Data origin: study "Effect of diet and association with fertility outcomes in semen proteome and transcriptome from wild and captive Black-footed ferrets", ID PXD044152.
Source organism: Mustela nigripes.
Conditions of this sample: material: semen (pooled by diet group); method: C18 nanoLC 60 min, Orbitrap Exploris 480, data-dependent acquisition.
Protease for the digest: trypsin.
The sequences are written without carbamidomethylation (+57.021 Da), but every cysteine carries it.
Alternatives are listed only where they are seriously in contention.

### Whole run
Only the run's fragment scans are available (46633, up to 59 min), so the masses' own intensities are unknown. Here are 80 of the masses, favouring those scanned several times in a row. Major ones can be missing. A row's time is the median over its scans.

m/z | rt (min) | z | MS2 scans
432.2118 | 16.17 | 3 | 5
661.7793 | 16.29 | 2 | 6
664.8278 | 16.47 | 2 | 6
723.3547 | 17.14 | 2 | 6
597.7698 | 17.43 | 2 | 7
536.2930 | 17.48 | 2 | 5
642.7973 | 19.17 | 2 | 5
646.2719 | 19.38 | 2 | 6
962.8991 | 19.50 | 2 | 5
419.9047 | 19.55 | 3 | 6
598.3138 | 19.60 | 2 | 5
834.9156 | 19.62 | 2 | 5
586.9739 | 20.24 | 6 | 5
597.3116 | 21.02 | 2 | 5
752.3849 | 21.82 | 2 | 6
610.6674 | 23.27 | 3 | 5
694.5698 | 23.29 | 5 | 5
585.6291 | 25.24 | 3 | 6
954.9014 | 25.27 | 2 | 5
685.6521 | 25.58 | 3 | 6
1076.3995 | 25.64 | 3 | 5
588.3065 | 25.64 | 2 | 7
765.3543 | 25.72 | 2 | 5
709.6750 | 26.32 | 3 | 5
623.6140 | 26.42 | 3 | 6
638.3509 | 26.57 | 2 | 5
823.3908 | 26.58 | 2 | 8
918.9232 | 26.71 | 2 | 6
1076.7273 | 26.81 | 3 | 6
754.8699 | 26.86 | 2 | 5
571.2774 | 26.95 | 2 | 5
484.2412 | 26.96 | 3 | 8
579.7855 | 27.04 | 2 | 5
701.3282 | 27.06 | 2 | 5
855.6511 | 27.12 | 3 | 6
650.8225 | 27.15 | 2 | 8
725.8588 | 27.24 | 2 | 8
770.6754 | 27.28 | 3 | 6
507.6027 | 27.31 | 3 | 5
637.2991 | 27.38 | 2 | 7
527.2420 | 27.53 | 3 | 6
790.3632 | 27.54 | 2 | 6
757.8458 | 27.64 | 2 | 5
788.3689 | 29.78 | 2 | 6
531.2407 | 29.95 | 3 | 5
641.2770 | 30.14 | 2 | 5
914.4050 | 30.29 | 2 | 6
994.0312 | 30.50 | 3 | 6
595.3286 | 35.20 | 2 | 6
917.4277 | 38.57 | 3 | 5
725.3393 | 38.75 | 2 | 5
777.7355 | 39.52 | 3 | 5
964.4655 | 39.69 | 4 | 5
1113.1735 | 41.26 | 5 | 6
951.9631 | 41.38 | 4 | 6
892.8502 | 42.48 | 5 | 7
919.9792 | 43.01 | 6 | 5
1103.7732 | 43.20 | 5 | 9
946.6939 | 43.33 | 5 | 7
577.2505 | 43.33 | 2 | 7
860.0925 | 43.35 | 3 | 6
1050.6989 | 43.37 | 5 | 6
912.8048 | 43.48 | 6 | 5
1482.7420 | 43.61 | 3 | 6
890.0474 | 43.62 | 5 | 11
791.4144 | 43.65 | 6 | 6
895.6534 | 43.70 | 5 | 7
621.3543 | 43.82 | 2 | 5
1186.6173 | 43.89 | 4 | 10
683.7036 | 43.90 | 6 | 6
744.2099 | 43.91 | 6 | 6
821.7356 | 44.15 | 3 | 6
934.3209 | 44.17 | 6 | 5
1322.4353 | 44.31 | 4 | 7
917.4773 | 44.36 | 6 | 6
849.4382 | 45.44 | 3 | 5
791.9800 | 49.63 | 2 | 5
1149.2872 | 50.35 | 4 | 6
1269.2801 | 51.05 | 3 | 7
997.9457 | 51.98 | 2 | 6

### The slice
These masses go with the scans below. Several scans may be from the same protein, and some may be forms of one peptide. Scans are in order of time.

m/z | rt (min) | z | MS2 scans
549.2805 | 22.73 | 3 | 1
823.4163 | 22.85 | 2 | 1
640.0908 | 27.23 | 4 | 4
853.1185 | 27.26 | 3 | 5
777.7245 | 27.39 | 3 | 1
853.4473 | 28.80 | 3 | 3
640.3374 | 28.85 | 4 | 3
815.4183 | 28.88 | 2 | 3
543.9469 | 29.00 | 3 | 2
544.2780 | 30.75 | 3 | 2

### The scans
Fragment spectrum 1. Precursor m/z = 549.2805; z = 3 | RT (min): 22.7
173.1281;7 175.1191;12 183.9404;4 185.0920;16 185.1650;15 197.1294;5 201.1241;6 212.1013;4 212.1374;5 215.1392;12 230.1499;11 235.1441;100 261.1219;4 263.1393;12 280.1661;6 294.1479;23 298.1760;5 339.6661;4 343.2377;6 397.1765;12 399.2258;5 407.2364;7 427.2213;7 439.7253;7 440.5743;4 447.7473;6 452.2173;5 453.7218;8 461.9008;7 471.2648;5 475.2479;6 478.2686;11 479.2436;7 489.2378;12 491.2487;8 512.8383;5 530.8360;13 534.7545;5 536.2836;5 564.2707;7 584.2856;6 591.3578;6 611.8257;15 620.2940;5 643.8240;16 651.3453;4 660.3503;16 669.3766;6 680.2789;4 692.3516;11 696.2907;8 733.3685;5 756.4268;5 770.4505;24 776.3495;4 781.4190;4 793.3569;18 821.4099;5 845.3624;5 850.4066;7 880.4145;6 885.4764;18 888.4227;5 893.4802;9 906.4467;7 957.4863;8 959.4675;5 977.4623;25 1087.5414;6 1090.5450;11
Candidate peptides:
1. YVPSLEHNDIALM(ox)K, probability 99%
Peak identities: 235.1441 = a2, 294.1479 = y2, 660.3503 = y12-CH4SO++, 643.8240 = y11++, 611.8257 = y11-CH4SO++, 263.1393 = b2, 478.2686 = y4, 692.3516 = y12++, 230.1499 = y2-CH4SO, 893.4802 = y8-CH4SO, 957.4863 = y8, 427.2213 = int(PSLE), 407.2364 = y3, 461.9008 = y12+++, 479.2436 = y8++, 280.1661 = int(PSL-H2O), 591.3578 = y5, 733.3685 = y13-NH3++, 756.4268 = y7-CH4SO, 298.1760 = int(PSL), 620.2940 = b11++, 534.7545 = y9-H2O++

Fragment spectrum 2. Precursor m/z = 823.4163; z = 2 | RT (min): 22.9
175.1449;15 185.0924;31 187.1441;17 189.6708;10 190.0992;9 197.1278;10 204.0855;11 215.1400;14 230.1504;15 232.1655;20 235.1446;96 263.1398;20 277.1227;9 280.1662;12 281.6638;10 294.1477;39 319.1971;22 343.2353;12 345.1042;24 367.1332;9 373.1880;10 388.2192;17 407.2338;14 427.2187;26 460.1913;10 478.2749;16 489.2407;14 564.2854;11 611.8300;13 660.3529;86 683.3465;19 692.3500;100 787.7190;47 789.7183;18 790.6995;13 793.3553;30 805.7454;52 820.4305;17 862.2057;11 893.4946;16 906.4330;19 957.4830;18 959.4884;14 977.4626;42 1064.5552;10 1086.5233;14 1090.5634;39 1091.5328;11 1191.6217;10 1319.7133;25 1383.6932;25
Same neutral mass as scan 1, at another charge and at about the same time. Shared peaks include that scan's b2, y2, y3, y4, y8 and y12++.
Candidate peptides:
1. YVPSLEHNDIALM(ox)K, probability 99%
Peak identities: 692.3500 = y12++, 235.1446 = a2, 660.3529 = y12-CH4SO++, 294.1477 = y2, 427.2187 = int(PSLE), 1383.6932 = y12, 263.1398 = b2, 683.3465 = y12-H2O++, 957.4830 = y8, 820.4305 = y7, 478.2749 = y4, 230.1504 = y2-CH4SO, 407.2338 = y3, 1086.5233 = y9, 343.2353 = y3-CH4SO, 277.1227 = y2-NH3, 367.1332 = int(HND)

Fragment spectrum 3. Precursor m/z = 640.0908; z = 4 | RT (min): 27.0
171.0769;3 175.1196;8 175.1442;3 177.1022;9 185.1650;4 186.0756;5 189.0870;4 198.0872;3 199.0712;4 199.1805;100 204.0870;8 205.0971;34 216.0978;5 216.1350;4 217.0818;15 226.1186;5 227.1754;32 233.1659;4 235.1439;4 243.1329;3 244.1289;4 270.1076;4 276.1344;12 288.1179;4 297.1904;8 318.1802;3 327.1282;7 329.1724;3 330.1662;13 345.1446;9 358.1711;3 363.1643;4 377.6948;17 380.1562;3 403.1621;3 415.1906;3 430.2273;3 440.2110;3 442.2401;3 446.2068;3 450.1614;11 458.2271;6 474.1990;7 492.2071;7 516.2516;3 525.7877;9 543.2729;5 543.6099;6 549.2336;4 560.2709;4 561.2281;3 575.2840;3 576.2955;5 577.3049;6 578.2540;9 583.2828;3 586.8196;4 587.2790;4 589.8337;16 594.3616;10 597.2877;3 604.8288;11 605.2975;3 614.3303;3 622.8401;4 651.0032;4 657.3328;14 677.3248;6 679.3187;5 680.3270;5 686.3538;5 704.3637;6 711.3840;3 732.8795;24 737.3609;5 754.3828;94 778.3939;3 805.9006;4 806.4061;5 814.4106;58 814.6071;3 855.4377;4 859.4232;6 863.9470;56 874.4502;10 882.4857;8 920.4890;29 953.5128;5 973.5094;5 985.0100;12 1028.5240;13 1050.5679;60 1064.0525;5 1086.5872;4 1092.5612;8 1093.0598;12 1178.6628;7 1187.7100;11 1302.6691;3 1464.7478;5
Candidate peptides:
1. LIFGASEIVYGNDKPAKPPQQER, probability 99%
Peak identities: 199.1805 = a2, 754.3828 = y6, 1050.5679 = y9, 814.4106 = y14++, 863.9470 = y15++, 205.0971 = int(FG), 227.1754 = b2, 920.4890 = y16++, 732.8795 = y13++, 377.6948 = y6++, 589.8337 = y10++, 217.0818 = int(SE), 657.3328 = y5, 1028.5240 = y18++, 330.1662 = int(SEI), 276.1344 = int(FGA), 1093.0598 = y20++ 13C, 985.0100 = y17++, 450.1614 = int(YGND), 525.7877 = y9++, 177.1022 = int(FG-CO), 297.1904 = int(KPA), 1092.5612 = y20++, 882.4857 = y7, 175.1196 = y1, 1178.6628 = y10, 543.6099 = y14+++ 13C, 704.3637 = y12++, 216.0978 = int(GAS), 806.4061 = y14-NH3++ 13C, 576.2955 = y15+++, 737.3609 = y6-NH3, 226.1186 = int(PQ), 543.2729 = y14+++, 953.5128 = y8, 1064.0525 = y19++, 1464.7478 = y13, 855.4377 = y15-NH3++, 199.0712 = int(SE-H2O), 216.1350 = int(DK-CO), 560.2709 = y4, 189.0870 = int(SE-CO), 805.9006 = y14-NH3++, 288.1179 = int(ASE), 244.1289 = int(DK), 363.1643 = int(FGAS), 270.1076 = int(ASE-H2O), 243.1329 = int(EI), 318.1802 = int(IFG), 415.1906 = y3-NH3, 198.0872 = int(GAS-H2O), 358.1711 = int(NDK), 329.1724 = y5++

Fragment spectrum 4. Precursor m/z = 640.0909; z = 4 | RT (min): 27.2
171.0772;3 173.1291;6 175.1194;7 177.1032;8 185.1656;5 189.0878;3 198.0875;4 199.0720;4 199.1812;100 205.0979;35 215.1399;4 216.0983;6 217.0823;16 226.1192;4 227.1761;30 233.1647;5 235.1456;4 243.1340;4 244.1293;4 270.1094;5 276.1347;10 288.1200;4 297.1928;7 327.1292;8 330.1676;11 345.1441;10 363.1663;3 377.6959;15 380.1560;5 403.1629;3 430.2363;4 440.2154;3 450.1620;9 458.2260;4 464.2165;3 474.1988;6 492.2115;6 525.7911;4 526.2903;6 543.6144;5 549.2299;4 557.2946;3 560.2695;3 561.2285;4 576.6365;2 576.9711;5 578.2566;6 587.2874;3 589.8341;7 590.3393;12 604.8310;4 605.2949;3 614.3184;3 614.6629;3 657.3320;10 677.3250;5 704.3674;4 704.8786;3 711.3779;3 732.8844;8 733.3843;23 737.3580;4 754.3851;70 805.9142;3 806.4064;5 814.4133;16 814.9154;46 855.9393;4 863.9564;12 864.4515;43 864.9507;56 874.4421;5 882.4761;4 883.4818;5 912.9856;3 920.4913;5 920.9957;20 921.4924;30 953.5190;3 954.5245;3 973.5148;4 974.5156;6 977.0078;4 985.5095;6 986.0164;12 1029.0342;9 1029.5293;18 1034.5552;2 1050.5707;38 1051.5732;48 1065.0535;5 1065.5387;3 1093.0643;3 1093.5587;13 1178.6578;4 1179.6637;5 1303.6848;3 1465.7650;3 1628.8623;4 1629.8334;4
The same precursor as scan 3 and at about the same time. Recurring here: that scan's y9++, y10, y10++, y12++, y13++, y14++, y15++ and y16++.
Candidate peptides:
1. LIFGASEIVYGNDKPAKPPQQER, probability 99%
Peak identities: 199.1812 = a2, 754.3851 = y6, 1051.5732 = y9 13C, 1050.5707 = y9, 227.1761 = b2, 814.4133 = y14++, 377.6959 = y6++, 863.9564 = y15++, 330.1676 = int(SEI), 657.3320 = y5, 276.1347 = int(FGA), 450.1620 = int(YGND), 732.8844 = y13++, 175.1194 = y1, 589.8341 = y10++, 297.1928 = int(KPA), 216.0983 = int(GAS), 920.4913 = y16++, 1179.6637 = y10 13C, 270.1094 = int(ASE-H2O), 882.4761 = y7, 704.3674 = y12++, 288.1200 = int(ASE), 737.3580 = y6-NH3, 198.0875 = int(GAS-H2O), 525.7911 = y9++, 1178.6578 = y10, 954.5245 = y8 13C, 953.5190 = y8, 363.1663 = int(FGAS)

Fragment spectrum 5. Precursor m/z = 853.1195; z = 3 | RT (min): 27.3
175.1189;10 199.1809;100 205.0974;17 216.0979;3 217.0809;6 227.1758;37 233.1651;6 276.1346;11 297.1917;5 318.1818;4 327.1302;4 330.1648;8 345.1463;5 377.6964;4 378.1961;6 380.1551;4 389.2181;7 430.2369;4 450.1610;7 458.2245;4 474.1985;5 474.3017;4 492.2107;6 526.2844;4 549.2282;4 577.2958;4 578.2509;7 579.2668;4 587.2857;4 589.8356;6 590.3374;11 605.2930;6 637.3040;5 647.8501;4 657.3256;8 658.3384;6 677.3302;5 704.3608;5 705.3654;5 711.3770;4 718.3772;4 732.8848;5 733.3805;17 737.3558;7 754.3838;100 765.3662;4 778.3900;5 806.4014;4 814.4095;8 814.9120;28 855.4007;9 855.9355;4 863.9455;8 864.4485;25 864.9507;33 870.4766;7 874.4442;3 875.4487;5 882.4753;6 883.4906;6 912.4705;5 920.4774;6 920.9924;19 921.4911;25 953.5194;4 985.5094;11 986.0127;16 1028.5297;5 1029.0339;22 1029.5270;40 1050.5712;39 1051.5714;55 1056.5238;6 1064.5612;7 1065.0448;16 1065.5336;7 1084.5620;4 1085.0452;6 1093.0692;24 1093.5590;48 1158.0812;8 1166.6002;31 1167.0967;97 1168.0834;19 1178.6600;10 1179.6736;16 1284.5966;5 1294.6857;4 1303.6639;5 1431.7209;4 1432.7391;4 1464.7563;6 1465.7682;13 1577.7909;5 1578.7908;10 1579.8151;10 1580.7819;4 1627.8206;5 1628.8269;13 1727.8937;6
Same neutral mass as scan 4, at another charge and at about the same time. The peaks in common include scan 4's y9, y10, y10++, y12++, y13++, y14++, y15++ and y16++.
Candidate peptides:
1. LIFGASEIVYGNDKPAKPPQQER, probability 99%
Peak identities: 199.1809 = a2, 754.3838 = y6, 1050.5712 = y9, 227.1758 = b2, 276.1346 = int(FGA), 1178.6600 = y10, 175.1189 = y1, 657.3256 = y5, 330.1648 = int(SEI), 863.9455 = y15++, 814.4095 = y14++, 450.1610 = int(YGND), 737.3558 = y6-NH3, 389.2181 = int(IFGA), 920.4774 = y16++, 589.8356 = y10++, 1464.7563 = y13, 882.4753 = y7, 732.8848 = y13++, 1627.8206 = y14, 1028.5297 = y18++, 297.1917 = int(KPA), 704.3608 = y12++, 377.6964 = y6++, 318.1818 = int(IFG), 953.5194 = y8, 718.3772 = b7, 216.0979 = int(GAS)

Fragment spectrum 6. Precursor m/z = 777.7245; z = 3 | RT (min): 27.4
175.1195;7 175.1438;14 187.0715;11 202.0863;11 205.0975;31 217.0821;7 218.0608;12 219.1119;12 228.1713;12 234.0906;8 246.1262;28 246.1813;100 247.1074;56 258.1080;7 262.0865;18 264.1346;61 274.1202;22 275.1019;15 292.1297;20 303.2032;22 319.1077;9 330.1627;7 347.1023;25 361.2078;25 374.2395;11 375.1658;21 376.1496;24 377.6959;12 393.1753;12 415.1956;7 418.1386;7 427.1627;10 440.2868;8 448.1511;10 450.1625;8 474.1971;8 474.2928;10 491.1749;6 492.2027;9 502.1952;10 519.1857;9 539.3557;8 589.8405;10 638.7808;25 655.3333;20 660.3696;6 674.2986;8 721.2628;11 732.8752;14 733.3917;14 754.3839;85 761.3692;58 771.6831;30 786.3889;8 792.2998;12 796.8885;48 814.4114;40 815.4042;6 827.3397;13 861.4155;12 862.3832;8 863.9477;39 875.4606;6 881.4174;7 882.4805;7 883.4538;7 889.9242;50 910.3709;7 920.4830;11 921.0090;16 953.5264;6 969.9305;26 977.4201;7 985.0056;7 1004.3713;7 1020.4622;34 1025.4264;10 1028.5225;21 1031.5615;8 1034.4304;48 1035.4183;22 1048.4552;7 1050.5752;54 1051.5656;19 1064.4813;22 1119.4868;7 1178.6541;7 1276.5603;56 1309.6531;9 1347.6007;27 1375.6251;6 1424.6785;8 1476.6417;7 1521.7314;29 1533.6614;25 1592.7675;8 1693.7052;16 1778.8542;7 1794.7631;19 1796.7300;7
Compared with scan 3, the neutral mass is about 226.18 Da lighter. The peaks in common include scan 3's y10, y10++, y13++, y14++, y15++, y16++, y17++ and y18++.
Candidate peptides:
1. FGASEIVYGNDKPAKPPQQER, probability 99%
Peak identities: 754.3839 = y6, 1050.5752 = y9, 814.4114 = y14++, 863.9477 = y15++, 1020.4622 = b10-H2O, 205.0975 = b2, 1028.5225 = y18++, 732.8752 = y13++, 377.6959 = y6++, 920.4830 = y16++, 589.8405 = y10++, 492.2027 = b5, 474.1971 = b5-H2O, 450.1625 = int(YGND), 882.4805 = y7, 1178.6541 = y10, 985.0056 = y17++, 175.1195 = y1, 415.1956 = y3-NH3, 953.5264 = y8

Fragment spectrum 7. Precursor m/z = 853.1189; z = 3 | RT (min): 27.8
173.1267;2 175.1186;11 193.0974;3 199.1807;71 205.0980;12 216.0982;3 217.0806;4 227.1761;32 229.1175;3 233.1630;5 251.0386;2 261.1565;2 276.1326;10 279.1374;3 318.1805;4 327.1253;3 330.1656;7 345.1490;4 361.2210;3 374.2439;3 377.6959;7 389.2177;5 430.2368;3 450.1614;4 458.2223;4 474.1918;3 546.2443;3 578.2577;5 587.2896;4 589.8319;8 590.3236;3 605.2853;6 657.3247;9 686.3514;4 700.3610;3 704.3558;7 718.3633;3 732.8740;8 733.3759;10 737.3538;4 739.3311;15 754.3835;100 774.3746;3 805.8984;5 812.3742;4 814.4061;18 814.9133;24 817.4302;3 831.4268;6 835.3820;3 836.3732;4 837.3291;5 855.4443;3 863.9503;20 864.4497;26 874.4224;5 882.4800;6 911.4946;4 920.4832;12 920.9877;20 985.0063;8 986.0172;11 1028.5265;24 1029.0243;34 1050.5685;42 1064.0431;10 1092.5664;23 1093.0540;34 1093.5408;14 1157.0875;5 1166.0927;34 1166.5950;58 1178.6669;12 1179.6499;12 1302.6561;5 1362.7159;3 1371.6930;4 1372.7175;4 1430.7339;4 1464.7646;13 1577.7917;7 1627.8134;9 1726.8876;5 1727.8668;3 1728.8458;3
Same neutral mass as scan 4, in a different charge state. Recurring here: that scan's y7, y9, y10, y10++, y13++, y14++, y15++ and y16++.
Candidate peptides:
1. LIFGASEIVYGNDKPAKPPQQER, probability 99%
Peak identities: 754.3835 = y6, 199.1807 = a2, 1166.5950 = y21++ 13C, 1050.5685 = y9, 1166.0927 = y21++, 1029.0243 = y18++ 13C, 227.1761 = b2, 864.4497 = y15++ 13C, 814.9133 = y14++ 13C, 1028.5265 = y18++, 1092.5664 = y20++, 920.9877 = y16++ 13C, 863.9503 = y15++, 814.4061 = y14++, 1464.7646 = y13, 205.0980 = int(FG), 920.4832 = y16++, 1178.6669 = y10, 175.1186 = y1, 733.3759 = y13++ 13C, 1064.0431 = y19++, 276.1326 = int(FGA), 1627.8134 = y14, 657.3247 = y5, 589.8319 = y10++, 732.8740 = y13++, 985.0063 = y17++, 377.6959 = y6++, 330.1656 = int(SEI), 882.4800 = y7, 805.8984 = y14-NH3++, 1157.0875 = y21-H2O++, 389.2177 = int(IFGA), 1726.8876 = y15, 450.1614 = int(YGND), 318.1805 = int(IFG), 217.0806 = int(SE), 737.3538 = y6-NH3, 911.4946 = y16-H2O++, 700.3610 = b7-H2O, 718.3633 = b7, 855.4443 = y15-NH3++, 374.2439 = b3, 216.0982 = int(GAS)

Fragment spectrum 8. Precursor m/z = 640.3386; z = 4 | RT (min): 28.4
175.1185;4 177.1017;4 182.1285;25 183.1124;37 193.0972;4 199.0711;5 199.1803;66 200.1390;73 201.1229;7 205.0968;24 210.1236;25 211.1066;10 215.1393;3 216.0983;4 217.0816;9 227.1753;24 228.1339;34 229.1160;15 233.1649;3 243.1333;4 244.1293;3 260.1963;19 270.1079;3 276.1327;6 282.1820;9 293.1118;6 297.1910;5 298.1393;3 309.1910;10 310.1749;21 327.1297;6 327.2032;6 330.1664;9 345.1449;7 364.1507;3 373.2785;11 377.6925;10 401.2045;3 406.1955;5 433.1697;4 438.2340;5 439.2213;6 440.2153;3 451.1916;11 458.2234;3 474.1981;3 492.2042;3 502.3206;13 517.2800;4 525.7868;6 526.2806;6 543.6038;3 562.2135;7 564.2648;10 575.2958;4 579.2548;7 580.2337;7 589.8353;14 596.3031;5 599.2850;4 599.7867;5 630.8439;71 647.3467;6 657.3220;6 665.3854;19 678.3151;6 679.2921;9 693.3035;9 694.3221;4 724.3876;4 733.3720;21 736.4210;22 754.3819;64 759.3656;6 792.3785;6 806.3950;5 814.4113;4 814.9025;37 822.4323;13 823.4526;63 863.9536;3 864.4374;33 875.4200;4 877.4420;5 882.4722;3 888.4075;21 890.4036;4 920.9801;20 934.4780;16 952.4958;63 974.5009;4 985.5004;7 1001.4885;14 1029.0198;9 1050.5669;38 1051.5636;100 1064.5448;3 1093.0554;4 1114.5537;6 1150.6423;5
Compared with scan 5, the neutral mass is about 0.99 Da heavier. The peaks in common include that scan's b2, y1, y6, y6++, y7, y9 and y10++. Shifted by that mass, divided by the ion's charge: scan 5's y13++ to 733.3720, y14++ to 814.9025, y15++ to 864.4374, y16++ to 920.9801, y18++ to 1029.0198.
Candidate peptides:
1. LIFGASEIVYGN(deam)DKPAKPPQQER, probability 95%
Peak identities: 199.1803 = a2, 754.3819 = y6, 1050.5669 = y9, 814.9025 = y14++, 864.4374 = y15++, 227.1753 = b2, 733.3720 = y13++, 920.9801 = y16++, 589.8353 = y10++, 377.6925 = y6++, 330.1664 = int(SEI), 1029.0198 = y18++, 985.5004 = y17++, 647.3467 = y11++, 276.1327 = int(FGA), 525.7868 = y9++, 806.3950 = y14-NH3++, 297.1910 = int(KPA), 1093.0554 = y20++, 216.0983 = int(GAS), 175.1185 = y1, 543.6038 = y14+++, 882.4722 = y7, 1064.5448 = y19++, 401.2045 = int(ASEI)

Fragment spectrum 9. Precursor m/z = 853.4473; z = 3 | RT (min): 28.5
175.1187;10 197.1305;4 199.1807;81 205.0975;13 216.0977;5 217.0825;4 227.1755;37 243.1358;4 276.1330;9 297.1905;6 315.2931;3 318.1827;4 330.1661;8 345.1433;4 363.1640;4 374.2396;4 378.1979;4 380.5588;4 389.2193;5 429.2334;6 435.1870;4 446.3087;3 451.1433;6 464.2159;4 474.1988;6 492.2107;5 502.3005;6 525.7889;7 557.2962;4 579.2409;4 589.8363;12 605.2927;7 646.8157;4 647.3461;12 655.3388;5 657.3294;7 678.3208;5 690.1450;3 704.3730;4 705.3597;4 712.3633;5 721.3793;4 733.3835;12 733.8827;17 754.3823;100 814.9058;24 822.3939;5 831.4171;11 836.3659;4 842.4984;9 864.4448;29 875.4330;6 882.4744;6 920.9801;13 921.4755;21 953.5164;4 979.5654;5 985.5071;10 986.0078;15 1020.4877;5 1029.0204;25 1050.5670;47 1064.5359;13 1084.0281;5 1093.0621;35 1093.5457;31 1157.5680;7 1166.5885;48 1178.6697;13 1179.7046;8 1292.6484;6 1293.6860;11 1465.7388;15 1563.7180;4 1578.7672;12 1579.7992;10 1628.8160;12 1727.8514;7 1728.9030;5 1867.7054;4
Same neutral mass as scan 8, at another charge and at about the same time. Recurring here: scan 8's y13++, y14++, y15++, y16++, y17++, y18++, y19++ and y20++.
Candidate peptides:
1. LIFGASEIVYGN(deam)DKPAKPPQQER, probability 90%
Peak identities: 754.3823 = y6, 199.1807 = a2, 1166.5885 = y21++, 1050.5670 = y9, 227.1755 = b2, 1093.0621 = y20++, 864.4448 = y15++, 1029.0204 = y18++, 814.9058 = y14++, 921.4755 = y16++ 13C, 733.8827 = y13++ 13C, 986.0078 = y17++ 13C, 1465.7388 = y13, 1064.5359 = y19++, 1178.6697 = y10, 920.9801 = y16++, 205.0975 = int(FG), 589.8363 = y10++, 647.3461 = y11++, 733.3835 = y13++, 1628.8160 = y14, 1293.6860 = y11, 985.5071 = y17++, 175.1187 = y1, 276.1330 = int(FGA), 330.1661 = int(SEI), 657.3294 = y5, 1157.5680 = y21-H2O++, 525.7889 = y9++, 1727.8514 = y15, 502.3005 = b5, 429.2334 = int(SEIV), 451.1433 = int(YGN(deam)D), 882.4744 = y7, 297.1905 = int(KPA), 1020.4877 = y18-NH3++, 389.2193 = int(IFGA), 1084.0281 = y20-H2O++, 216.0977 = int(GAS), 953.5164 = y8, 217.0825 = int(SE), 318.1827 = int(IFG), 435.1870 = int(VYGN(deam)), 345.1433 = int(GASE), 374.2396 = b3, 363.1640 = int(FGAS), 243.1358 = int(EI)

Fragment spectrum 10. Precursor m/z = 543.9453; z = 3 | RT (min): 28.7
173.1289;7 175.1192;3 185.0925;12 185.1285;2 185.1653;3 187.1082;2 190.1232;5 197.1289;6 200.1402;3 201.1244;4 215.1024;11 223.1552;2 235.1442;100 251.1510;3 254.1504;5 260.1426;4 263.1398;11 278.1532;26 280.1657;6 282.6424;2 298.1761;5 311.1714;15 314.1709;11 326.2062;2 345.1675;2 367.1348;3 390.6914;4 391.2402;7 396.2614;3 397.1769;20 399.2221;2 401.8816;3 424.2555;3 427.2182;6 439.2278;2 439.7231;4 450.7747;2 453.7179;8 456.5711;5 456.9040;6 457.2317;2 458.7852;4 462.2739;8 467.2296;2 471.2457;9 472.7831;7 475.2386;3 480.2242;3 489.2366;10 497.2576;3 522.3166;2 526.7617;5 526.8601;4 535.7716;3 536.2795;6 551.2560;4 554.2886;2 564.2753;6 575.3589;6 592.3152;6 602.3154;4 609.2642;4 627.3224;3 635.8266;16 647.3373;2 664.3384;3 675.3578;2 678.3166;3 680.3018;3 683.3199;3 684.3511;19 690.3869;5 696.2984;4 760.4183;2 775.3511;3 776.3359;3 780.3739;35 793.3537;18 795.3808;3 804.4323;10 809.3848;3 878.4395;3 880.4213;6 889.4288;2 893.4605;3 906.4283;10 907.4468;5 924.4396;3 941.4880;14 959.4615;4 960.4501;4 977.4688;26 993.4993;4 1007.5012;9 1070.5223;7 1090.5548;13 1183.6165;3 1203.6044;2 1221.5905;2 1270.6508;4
Compared with scan 2, this peptide measures about 16.00 Da lighter. Recurring here: scan 2's b2. Shifted by that mass: that scan's y3 to 391.2402, y4 to 462.2739, y7 to 804.4323, y8 to 941.4880, y9 to 1070.5223.
Candidate peptides:
1. YVPSLEHNDIALMK, probability 90%
Peak identities: 235.1442 = a2, 278.1532 = y2, 684.3511 = y12++, 635.8266 = y11++, 941.4880 = y8, 263.1398 = b2, 804.4323 = y7, 471.2457 = y8++, 462.2739 = y4, 391.2402 = y3, 1070.5223 = y9, 592.3152 = y10++, 456.9040 = y12+++ 13C, 280.1657 = int(PSL-H2O), 427.2182 = int(PSLE), 564.2753 = int(PSLEH), 575.3589 = y5, 456.5711 = y12+++, 690.3869 = y6, 298.1761 = int(PSL), 526.7617 = y9-H2O++, 1270.6508 = y11, 260.1426 = y2-H2O, 627.3224 = y11-NH3++, 1183.6165 = y10, 535.7716 = y9++, 678.3166 = int(PSLEHN), 367.1348 = int(HND), 480.2242 = int(HNDI), 1221.5905 = b11-H2O, 675.3578 = y12-H2O++

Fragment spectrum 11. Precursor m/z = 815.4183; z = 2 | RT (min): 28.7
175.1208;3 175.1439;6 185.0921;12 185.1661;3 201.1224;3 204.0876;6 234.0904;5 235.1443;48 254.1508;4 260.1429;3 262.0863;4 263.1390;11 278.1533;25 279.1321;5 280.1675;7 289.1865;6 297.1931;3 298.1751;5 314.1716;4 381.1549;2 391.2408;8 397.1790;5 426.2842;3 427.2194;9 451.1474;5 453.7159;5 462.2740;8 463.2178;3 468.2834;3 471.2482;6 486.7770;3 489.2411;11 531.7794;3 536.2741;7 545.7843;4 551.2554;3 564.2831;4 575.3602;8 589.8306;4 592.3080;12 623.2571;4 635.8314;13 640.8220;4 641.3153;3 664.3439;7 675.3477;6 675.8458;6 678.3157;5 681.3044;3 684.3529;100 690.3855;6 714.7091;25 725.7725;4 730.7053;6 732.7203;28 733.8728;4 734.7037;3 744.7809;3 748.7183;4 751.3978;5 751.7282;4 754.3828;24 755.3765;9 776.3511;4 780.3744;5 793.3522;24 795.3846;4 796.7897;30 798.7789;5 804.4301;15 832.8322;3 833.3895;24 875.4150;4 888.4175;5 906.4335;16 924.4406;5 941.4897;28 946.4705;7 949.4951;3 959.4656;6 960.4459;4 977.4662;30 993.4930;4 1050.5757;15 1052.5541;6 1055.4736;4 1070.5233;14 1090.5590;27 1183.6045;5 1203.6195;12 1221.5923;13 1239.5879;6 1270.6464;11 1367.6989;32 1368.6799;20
The same neutral mass as scan 10, in a different charge state and at about the same time. Shared peaks include that scan's y8, y8++, y9, y10, y10++, y11, y11++ and y12++.
Candidate peptides:
1. YVPSLEHNDIALMK, probability 99%
Peak identities: 684.3529 = y12++, 235.1443 = a2, 1367.6989 = y12, 941.4897 = y8, 278.1533 = y2, 804.4301 = y7, 1070.5233 = y9, 635.8314 = y11++, 1221.5923 = b11-H2O, 185.0921 = int(PS), 592.3080 = y10++, 263.1390 = b2, 1270.6464 = y11, 427.2194 = int(PSLE), 462.2740 = y4, 391.2408 = y3, 575.3602 = y5, 280.1675 = int(PSL-H2O), 675.8458 = y12-NH3++, 690.3855 = y6, 471.2482 = y8++, 675.3477 = y12-H2O++, 1239.5879 = b11, 1183.6045 = y10, 298.1751 = int(PSL), 678.3157 = int(PSLEHN), 1055.4736 = b9, 201.1224 = int(SL), 260.1429 = y2-H2O, 381.1549 = int(EHN)

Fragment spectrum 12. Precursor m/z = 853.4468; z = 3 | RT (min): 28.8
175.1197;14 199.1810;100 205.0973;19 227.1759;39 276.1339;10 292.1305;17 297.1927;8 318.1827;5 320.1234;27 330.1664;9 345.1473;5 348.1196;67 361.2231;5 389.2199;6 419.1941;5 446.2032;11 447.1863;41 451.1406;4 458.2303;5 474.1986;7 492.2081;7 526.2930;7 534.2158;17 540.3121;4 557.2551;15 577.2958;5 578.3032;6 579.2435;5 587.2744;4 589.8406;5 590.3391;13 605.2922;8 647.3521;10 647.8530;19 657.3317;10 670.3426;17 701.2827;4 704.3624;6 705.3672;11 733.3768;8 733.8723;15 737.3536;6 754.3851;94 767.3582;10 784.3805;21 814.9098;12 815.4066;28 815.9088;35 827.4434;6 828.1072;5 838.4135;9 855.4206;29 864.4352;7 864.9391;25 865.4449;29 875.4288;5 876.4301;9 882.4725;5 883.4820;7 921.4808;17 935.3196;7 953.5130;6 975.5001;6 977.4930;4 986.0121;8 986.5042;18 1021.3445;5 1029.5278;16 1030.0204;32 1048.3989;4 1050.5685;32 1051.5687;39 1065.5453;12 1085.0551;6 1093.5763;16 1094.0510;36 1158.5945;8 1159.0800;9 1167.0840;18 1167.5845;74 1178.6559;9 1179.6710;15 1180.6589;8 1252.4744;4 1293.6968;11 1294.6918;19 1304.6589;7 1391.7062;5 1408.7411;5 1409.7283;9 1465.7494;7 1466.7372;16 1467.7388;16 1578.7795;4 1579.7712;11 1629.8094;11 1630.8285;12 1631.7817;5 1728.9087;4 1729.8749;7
Same precursor as scan 9 and at about the same time. The peaks in common include that scan's y10, y10++, y11, y11++, y13, y13++, y14++ and y15++.
Candidate peptides:
1. LIFGASEIVYGN(deam)DKPAKPPQQER, probability 98%
Peak identities: 199.1810 = a2, 754.3851 = y6, 227.1759 = b2, 1051.5687 = y9 13C, 1050.5685 = y9, 855.4206 = y15-H2O++, 865.4449 = y7-NH3, 1093.5763 = b10, 175.1197 = y1, 814.9098 = y14++, 1293.6968 = y11, 276.1339 = int(FGA), 657.3317 = y5, 647.3521 = y11++, 1178.6559 = y10, 330.1664 = int(SEI), 297.1927 = int(KPA), 733.3768 = y13++, 1465.7494 = y13, 864.4352 = y15++, 737.3536 = y6-NH3, 389.2199 = int(IFGA), 953.5130 = y8, 882.4725 = y7, 589.8406 = y10++, 1408.7411 = y12, 1391.7062 = y12-NH3, 318.1827 = int(IFG)

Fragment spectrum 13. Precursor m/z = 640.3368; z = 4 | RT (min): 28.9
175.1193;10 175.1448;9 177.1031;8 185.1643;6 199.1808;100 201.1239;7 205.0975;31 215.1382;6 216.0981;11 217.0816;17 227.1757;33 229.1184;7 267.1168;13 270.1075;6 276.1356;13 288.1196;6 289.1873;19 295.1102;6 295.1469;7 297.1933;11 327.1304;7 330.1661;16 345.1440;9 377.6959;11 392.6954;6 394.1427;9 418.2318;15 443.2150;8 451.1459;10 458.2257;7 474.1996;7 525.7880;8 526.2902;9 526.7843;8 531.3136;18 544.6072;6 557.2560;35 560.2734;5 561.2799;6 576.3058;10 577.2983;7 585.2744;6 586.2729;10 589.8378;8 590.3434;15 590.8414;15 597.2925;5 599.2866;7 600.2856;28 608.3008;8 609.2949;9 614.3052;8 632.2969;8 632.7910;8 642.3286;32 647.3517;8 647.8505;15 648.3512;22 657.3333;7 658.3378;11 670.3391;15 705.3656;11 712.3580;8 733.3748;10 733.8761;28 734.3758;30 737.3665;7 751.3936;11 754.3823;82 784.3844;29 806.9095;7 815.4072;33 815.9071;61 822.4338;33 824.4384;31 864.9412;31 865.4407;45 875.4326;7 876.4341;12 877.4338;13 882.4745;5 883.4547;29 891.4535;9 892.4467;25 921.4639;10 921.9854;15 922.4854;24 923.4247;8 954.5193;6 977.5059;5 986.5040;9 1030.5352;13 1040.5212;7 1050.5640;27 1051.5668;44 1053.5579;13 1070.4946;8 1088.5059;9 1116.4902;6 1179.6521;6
Same neutral mass as scan 12, in a different charge state and at about the same time. Recurring here: that scan's y1, y5, y6, y7, y9, y10++, y11++ and y13++.
Candidate peptides:
1. LIFGASEIVYGN(deam)DKPAKPPQQER, probability 85%
2. none of these, probability 15%
Peak identities: 199.1808 = a2, 754.3823 = y6, 865.4407 = y7-NH3, 227.1757 = b2, 1050.5640 = y9, 330.1661 = int(SEI), 276.1356 = int(FGA), 216.0981 = int(GAS), 297.1933 = int(KPA), 377.6959 = y6++, 451.1459 = int(YGN(deam)D), 175.1193 = y1, 733.3748 = y13++, 526.2902 = y9++ 13C, 647.3517 = y11++, 525.7880 = y9++, 589.8378 = y10++, 657.3333 = y5, 737.3665 = y6-NH3, 288.1196 = int(ASE), 270.1075 = int(ASE-H2O), 882.4745 = y7, 560.2734 = y4

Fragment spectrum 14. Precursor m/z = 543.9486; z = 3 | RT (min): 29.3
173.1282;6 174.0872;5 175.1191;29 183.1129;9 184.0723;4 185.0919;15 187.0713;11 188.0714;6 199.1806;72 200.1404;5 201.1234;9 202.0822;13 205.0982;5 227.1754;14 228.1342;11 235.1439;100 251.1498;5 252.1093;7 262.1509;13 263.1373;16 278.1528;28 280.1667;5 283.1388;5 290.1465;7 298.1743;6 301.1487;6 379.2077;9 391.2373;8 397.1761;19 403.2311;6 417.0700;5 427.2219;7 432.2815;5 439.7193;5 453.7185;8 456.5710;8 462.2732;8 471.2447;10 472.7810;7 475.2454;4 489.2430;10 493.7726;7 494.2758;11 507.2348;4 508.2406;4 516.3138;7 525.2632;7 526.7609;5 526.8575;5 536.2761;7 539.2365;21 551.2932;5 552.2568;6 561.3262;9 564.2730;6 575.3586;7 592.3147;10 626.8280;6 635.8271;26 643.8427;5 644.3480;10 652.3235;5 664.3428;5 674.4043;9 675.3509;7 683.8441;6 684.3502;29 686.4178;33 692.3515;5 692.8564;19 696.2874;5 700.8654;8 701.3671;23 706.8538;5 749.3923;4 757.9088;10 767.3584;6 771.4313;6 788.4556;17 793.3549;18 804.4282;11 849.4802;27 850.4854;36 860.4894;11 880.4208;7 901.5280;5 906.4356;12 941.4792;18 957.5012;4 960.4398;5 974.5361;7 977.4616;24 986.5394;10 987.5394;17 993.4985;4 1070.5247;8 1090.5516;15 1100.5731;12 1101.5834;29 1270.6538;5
The same neutral mass as scan 11, at another charge. Recurring here: that scan's y7, y8, y8++, y9, y10++, y11, y11++ and y12++.
Candidate peptides:
1. YVPSLEHNDIALMK, probability 99%
Peak identities: 235.1439 = a2, 684.3502 = y12++, 278.1528 = y2, 635.8271 = y11++, 941.4792 = y8, 263.1373 = b2, 804.4282 = y7, 471.2447 = y8++, 592.3147 = y10++, 391.2373 = y3, 1070.5247 = y9, 456.5710 = y12+++, 462.2732 = y4, 575.3586 = y5, 675.3509 = y12-H2O++, 564.2730 = int(PSLEH), 298.1743 = int(PSL), 626.8280 = y11-H2O++, 280.1667 = int(PSL-H2O), 1270.6538 = y11, 526.7609 = y9-H2O++
Looks chimeric with: LINSVNHYGLLIDR, charge 3, m/z 542.97; its peaks: 175.1191 = y1, 227.1754 = b2, 290.1465 = y2, 403.2311 = y3, 516.3138 = y4, 686.4178 = y6, 849.4802 = y7, 986.5394 = y8

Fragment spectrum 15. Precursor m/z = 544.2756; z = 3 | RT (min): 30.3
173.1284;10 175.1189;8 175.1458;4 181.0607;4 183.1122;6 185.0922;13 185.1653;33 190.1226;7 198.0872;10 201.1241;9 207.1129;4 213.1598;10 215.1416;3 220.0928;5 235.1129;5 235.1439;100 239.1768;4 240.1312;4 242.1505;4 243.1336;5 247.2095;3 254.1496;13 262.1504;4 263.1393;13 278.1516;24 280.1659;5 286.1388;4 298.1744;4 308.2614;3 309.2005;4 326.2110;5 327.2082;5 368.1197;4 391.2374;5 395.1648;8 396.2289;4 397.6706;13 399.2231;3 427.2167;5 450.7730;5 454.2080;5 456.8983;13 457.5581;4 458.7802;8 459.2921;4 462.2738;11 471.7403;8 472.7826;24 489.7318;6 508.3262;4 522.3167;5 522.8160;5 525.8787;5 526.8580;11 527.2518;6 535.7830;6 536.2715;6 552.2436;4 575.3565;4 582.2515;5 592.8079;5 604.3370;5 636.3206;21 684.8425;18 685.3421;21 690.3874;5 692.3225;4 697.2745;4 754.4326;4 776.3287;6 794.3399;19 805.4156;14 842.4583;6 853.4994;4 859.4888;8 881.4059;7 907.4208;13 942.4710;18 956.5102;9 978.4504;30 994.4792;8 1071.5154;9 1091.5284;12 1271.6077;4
Against scan 14, this peptide measures about 0.98 Da heavier. Recurring here: that scan's b2, y2, y3, y4 and y5. Moved by the same mass, divided by the ion's charge: scan 14's y7 to 805.4156, y8 to 942.4710, y8++ to 471.7403, y9 to 1071.5154, y10++ to 592.8079.
Candidate peptides:
1. YVPSLEHN(deam)DIALMK, probability 99%
Peak identities: 235.1439 = a2, 278.1516 = y2, 685.3421 = y12++ 13C, 636.3206 = y11++, 684.8425 = y12++, 942.4710 = y8, 805.4156 = y7, 456.8983 = y12+++, 263.1393 = b2, 462.2738 = y4, 1071.5154 = y9, 471.7403 = y8++, 527.2518 = y9-H2O++, 280.1659 = int(PSL-H2O), 427.2167 = int(PSLE), 690.3874 = y6, 391.2374 = y3, 592.8079 = y10++, 298.1744 = int(PSL), 575.3565 = y5, 368.1197 = int(HN(deam)D)

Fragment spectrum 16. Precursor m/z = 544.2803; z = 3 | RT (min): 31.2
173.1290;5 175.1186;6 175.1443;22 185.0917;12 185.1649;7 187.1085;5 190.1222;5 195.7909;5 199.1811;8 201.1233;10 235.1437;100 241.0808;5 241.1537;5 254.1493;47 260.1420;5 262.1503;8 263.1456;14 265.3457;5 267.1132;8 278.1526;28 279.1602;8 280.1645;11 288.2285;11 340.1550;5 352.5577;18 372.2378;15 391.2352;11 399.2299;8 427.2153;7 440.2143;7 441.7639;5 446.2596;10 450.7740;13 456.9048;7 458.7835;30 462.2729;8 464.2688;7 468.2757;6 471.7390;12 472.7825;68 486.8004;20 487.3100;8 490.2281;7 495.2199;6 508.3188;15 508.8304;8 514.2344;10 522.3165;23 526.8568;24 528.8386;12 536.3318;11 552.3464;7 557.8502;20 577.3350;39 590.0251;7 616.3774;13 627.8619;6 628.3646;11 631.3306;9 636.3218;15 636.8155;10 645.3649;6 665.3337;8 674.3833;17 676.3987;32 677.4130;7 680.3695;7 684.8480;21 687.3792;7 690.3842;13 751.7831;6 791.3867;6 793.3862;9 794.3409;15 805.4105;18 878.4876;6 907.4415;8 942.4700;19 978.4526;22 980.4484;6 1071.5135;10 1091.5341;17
Same precursor as scan 15. Shared peaks include scan 15's y4, y6, y7, y8, y8++, y9, y11++ and y12++.
Candidate peptides:
1. YVPSLEHN(deam)DIALMK, probability 90%
Peak identities: 235.1437 = a2, 278.1526 = y2, 684.8480 = y12++, 942.4700 = y8, 805.4105 = y7, 636.3218 = y11++, 690.3842 = y6, 471.7390 = y8++, 391.2352 = y3, 1071.5135 = y9, 462.2729 = y4, 427.2153 = int(PSLE), 495.2199 = int(LEHN(deam)), 260.1420 = y2-H2O

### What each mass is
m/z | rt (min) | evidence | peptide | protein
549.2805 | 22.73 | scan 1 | YVPSLEHNDIALM(ox)K | ACR
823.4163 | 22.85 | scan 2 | YVPSLEHNDIALM(ox)K | ACR
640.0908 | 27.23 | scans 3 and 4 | LIFGASEIVYGNDKPAKPPQQER | ACR
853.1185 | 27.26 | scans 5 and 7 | LIFGASEIVYGNDKPAKPPQQER | ACR
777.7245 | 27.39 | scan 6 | FGASEIVYGNDKPAKPPQQER | ACR
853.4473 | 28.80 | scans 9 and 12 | LIFGASEIVYGN(deam)DKPAKPPQQER | ACR
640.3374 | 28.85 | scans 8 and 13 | LIFGASEIVYGN(deam)DKPAKPPQQER | ACR
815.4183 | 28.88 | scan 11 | YVPSLEHNDIALMK | ACR
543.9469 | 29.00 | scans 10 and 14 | YVPSLEHNDIALMK | ACR
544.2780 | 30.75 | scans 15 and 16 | YVPSLEHN(deam)DIALMK | ACR

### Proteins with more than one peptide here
- Scans 1, 2, 3, 4, 5, 6, 7, 8, 9, 10, 11, 12, 13, 14, 15 and 16: 3 peptides of Acrosin (ACR, M3XRX2, Mustela putorius). These scans cover residues 102-124 and 135-148 of its 413 residues.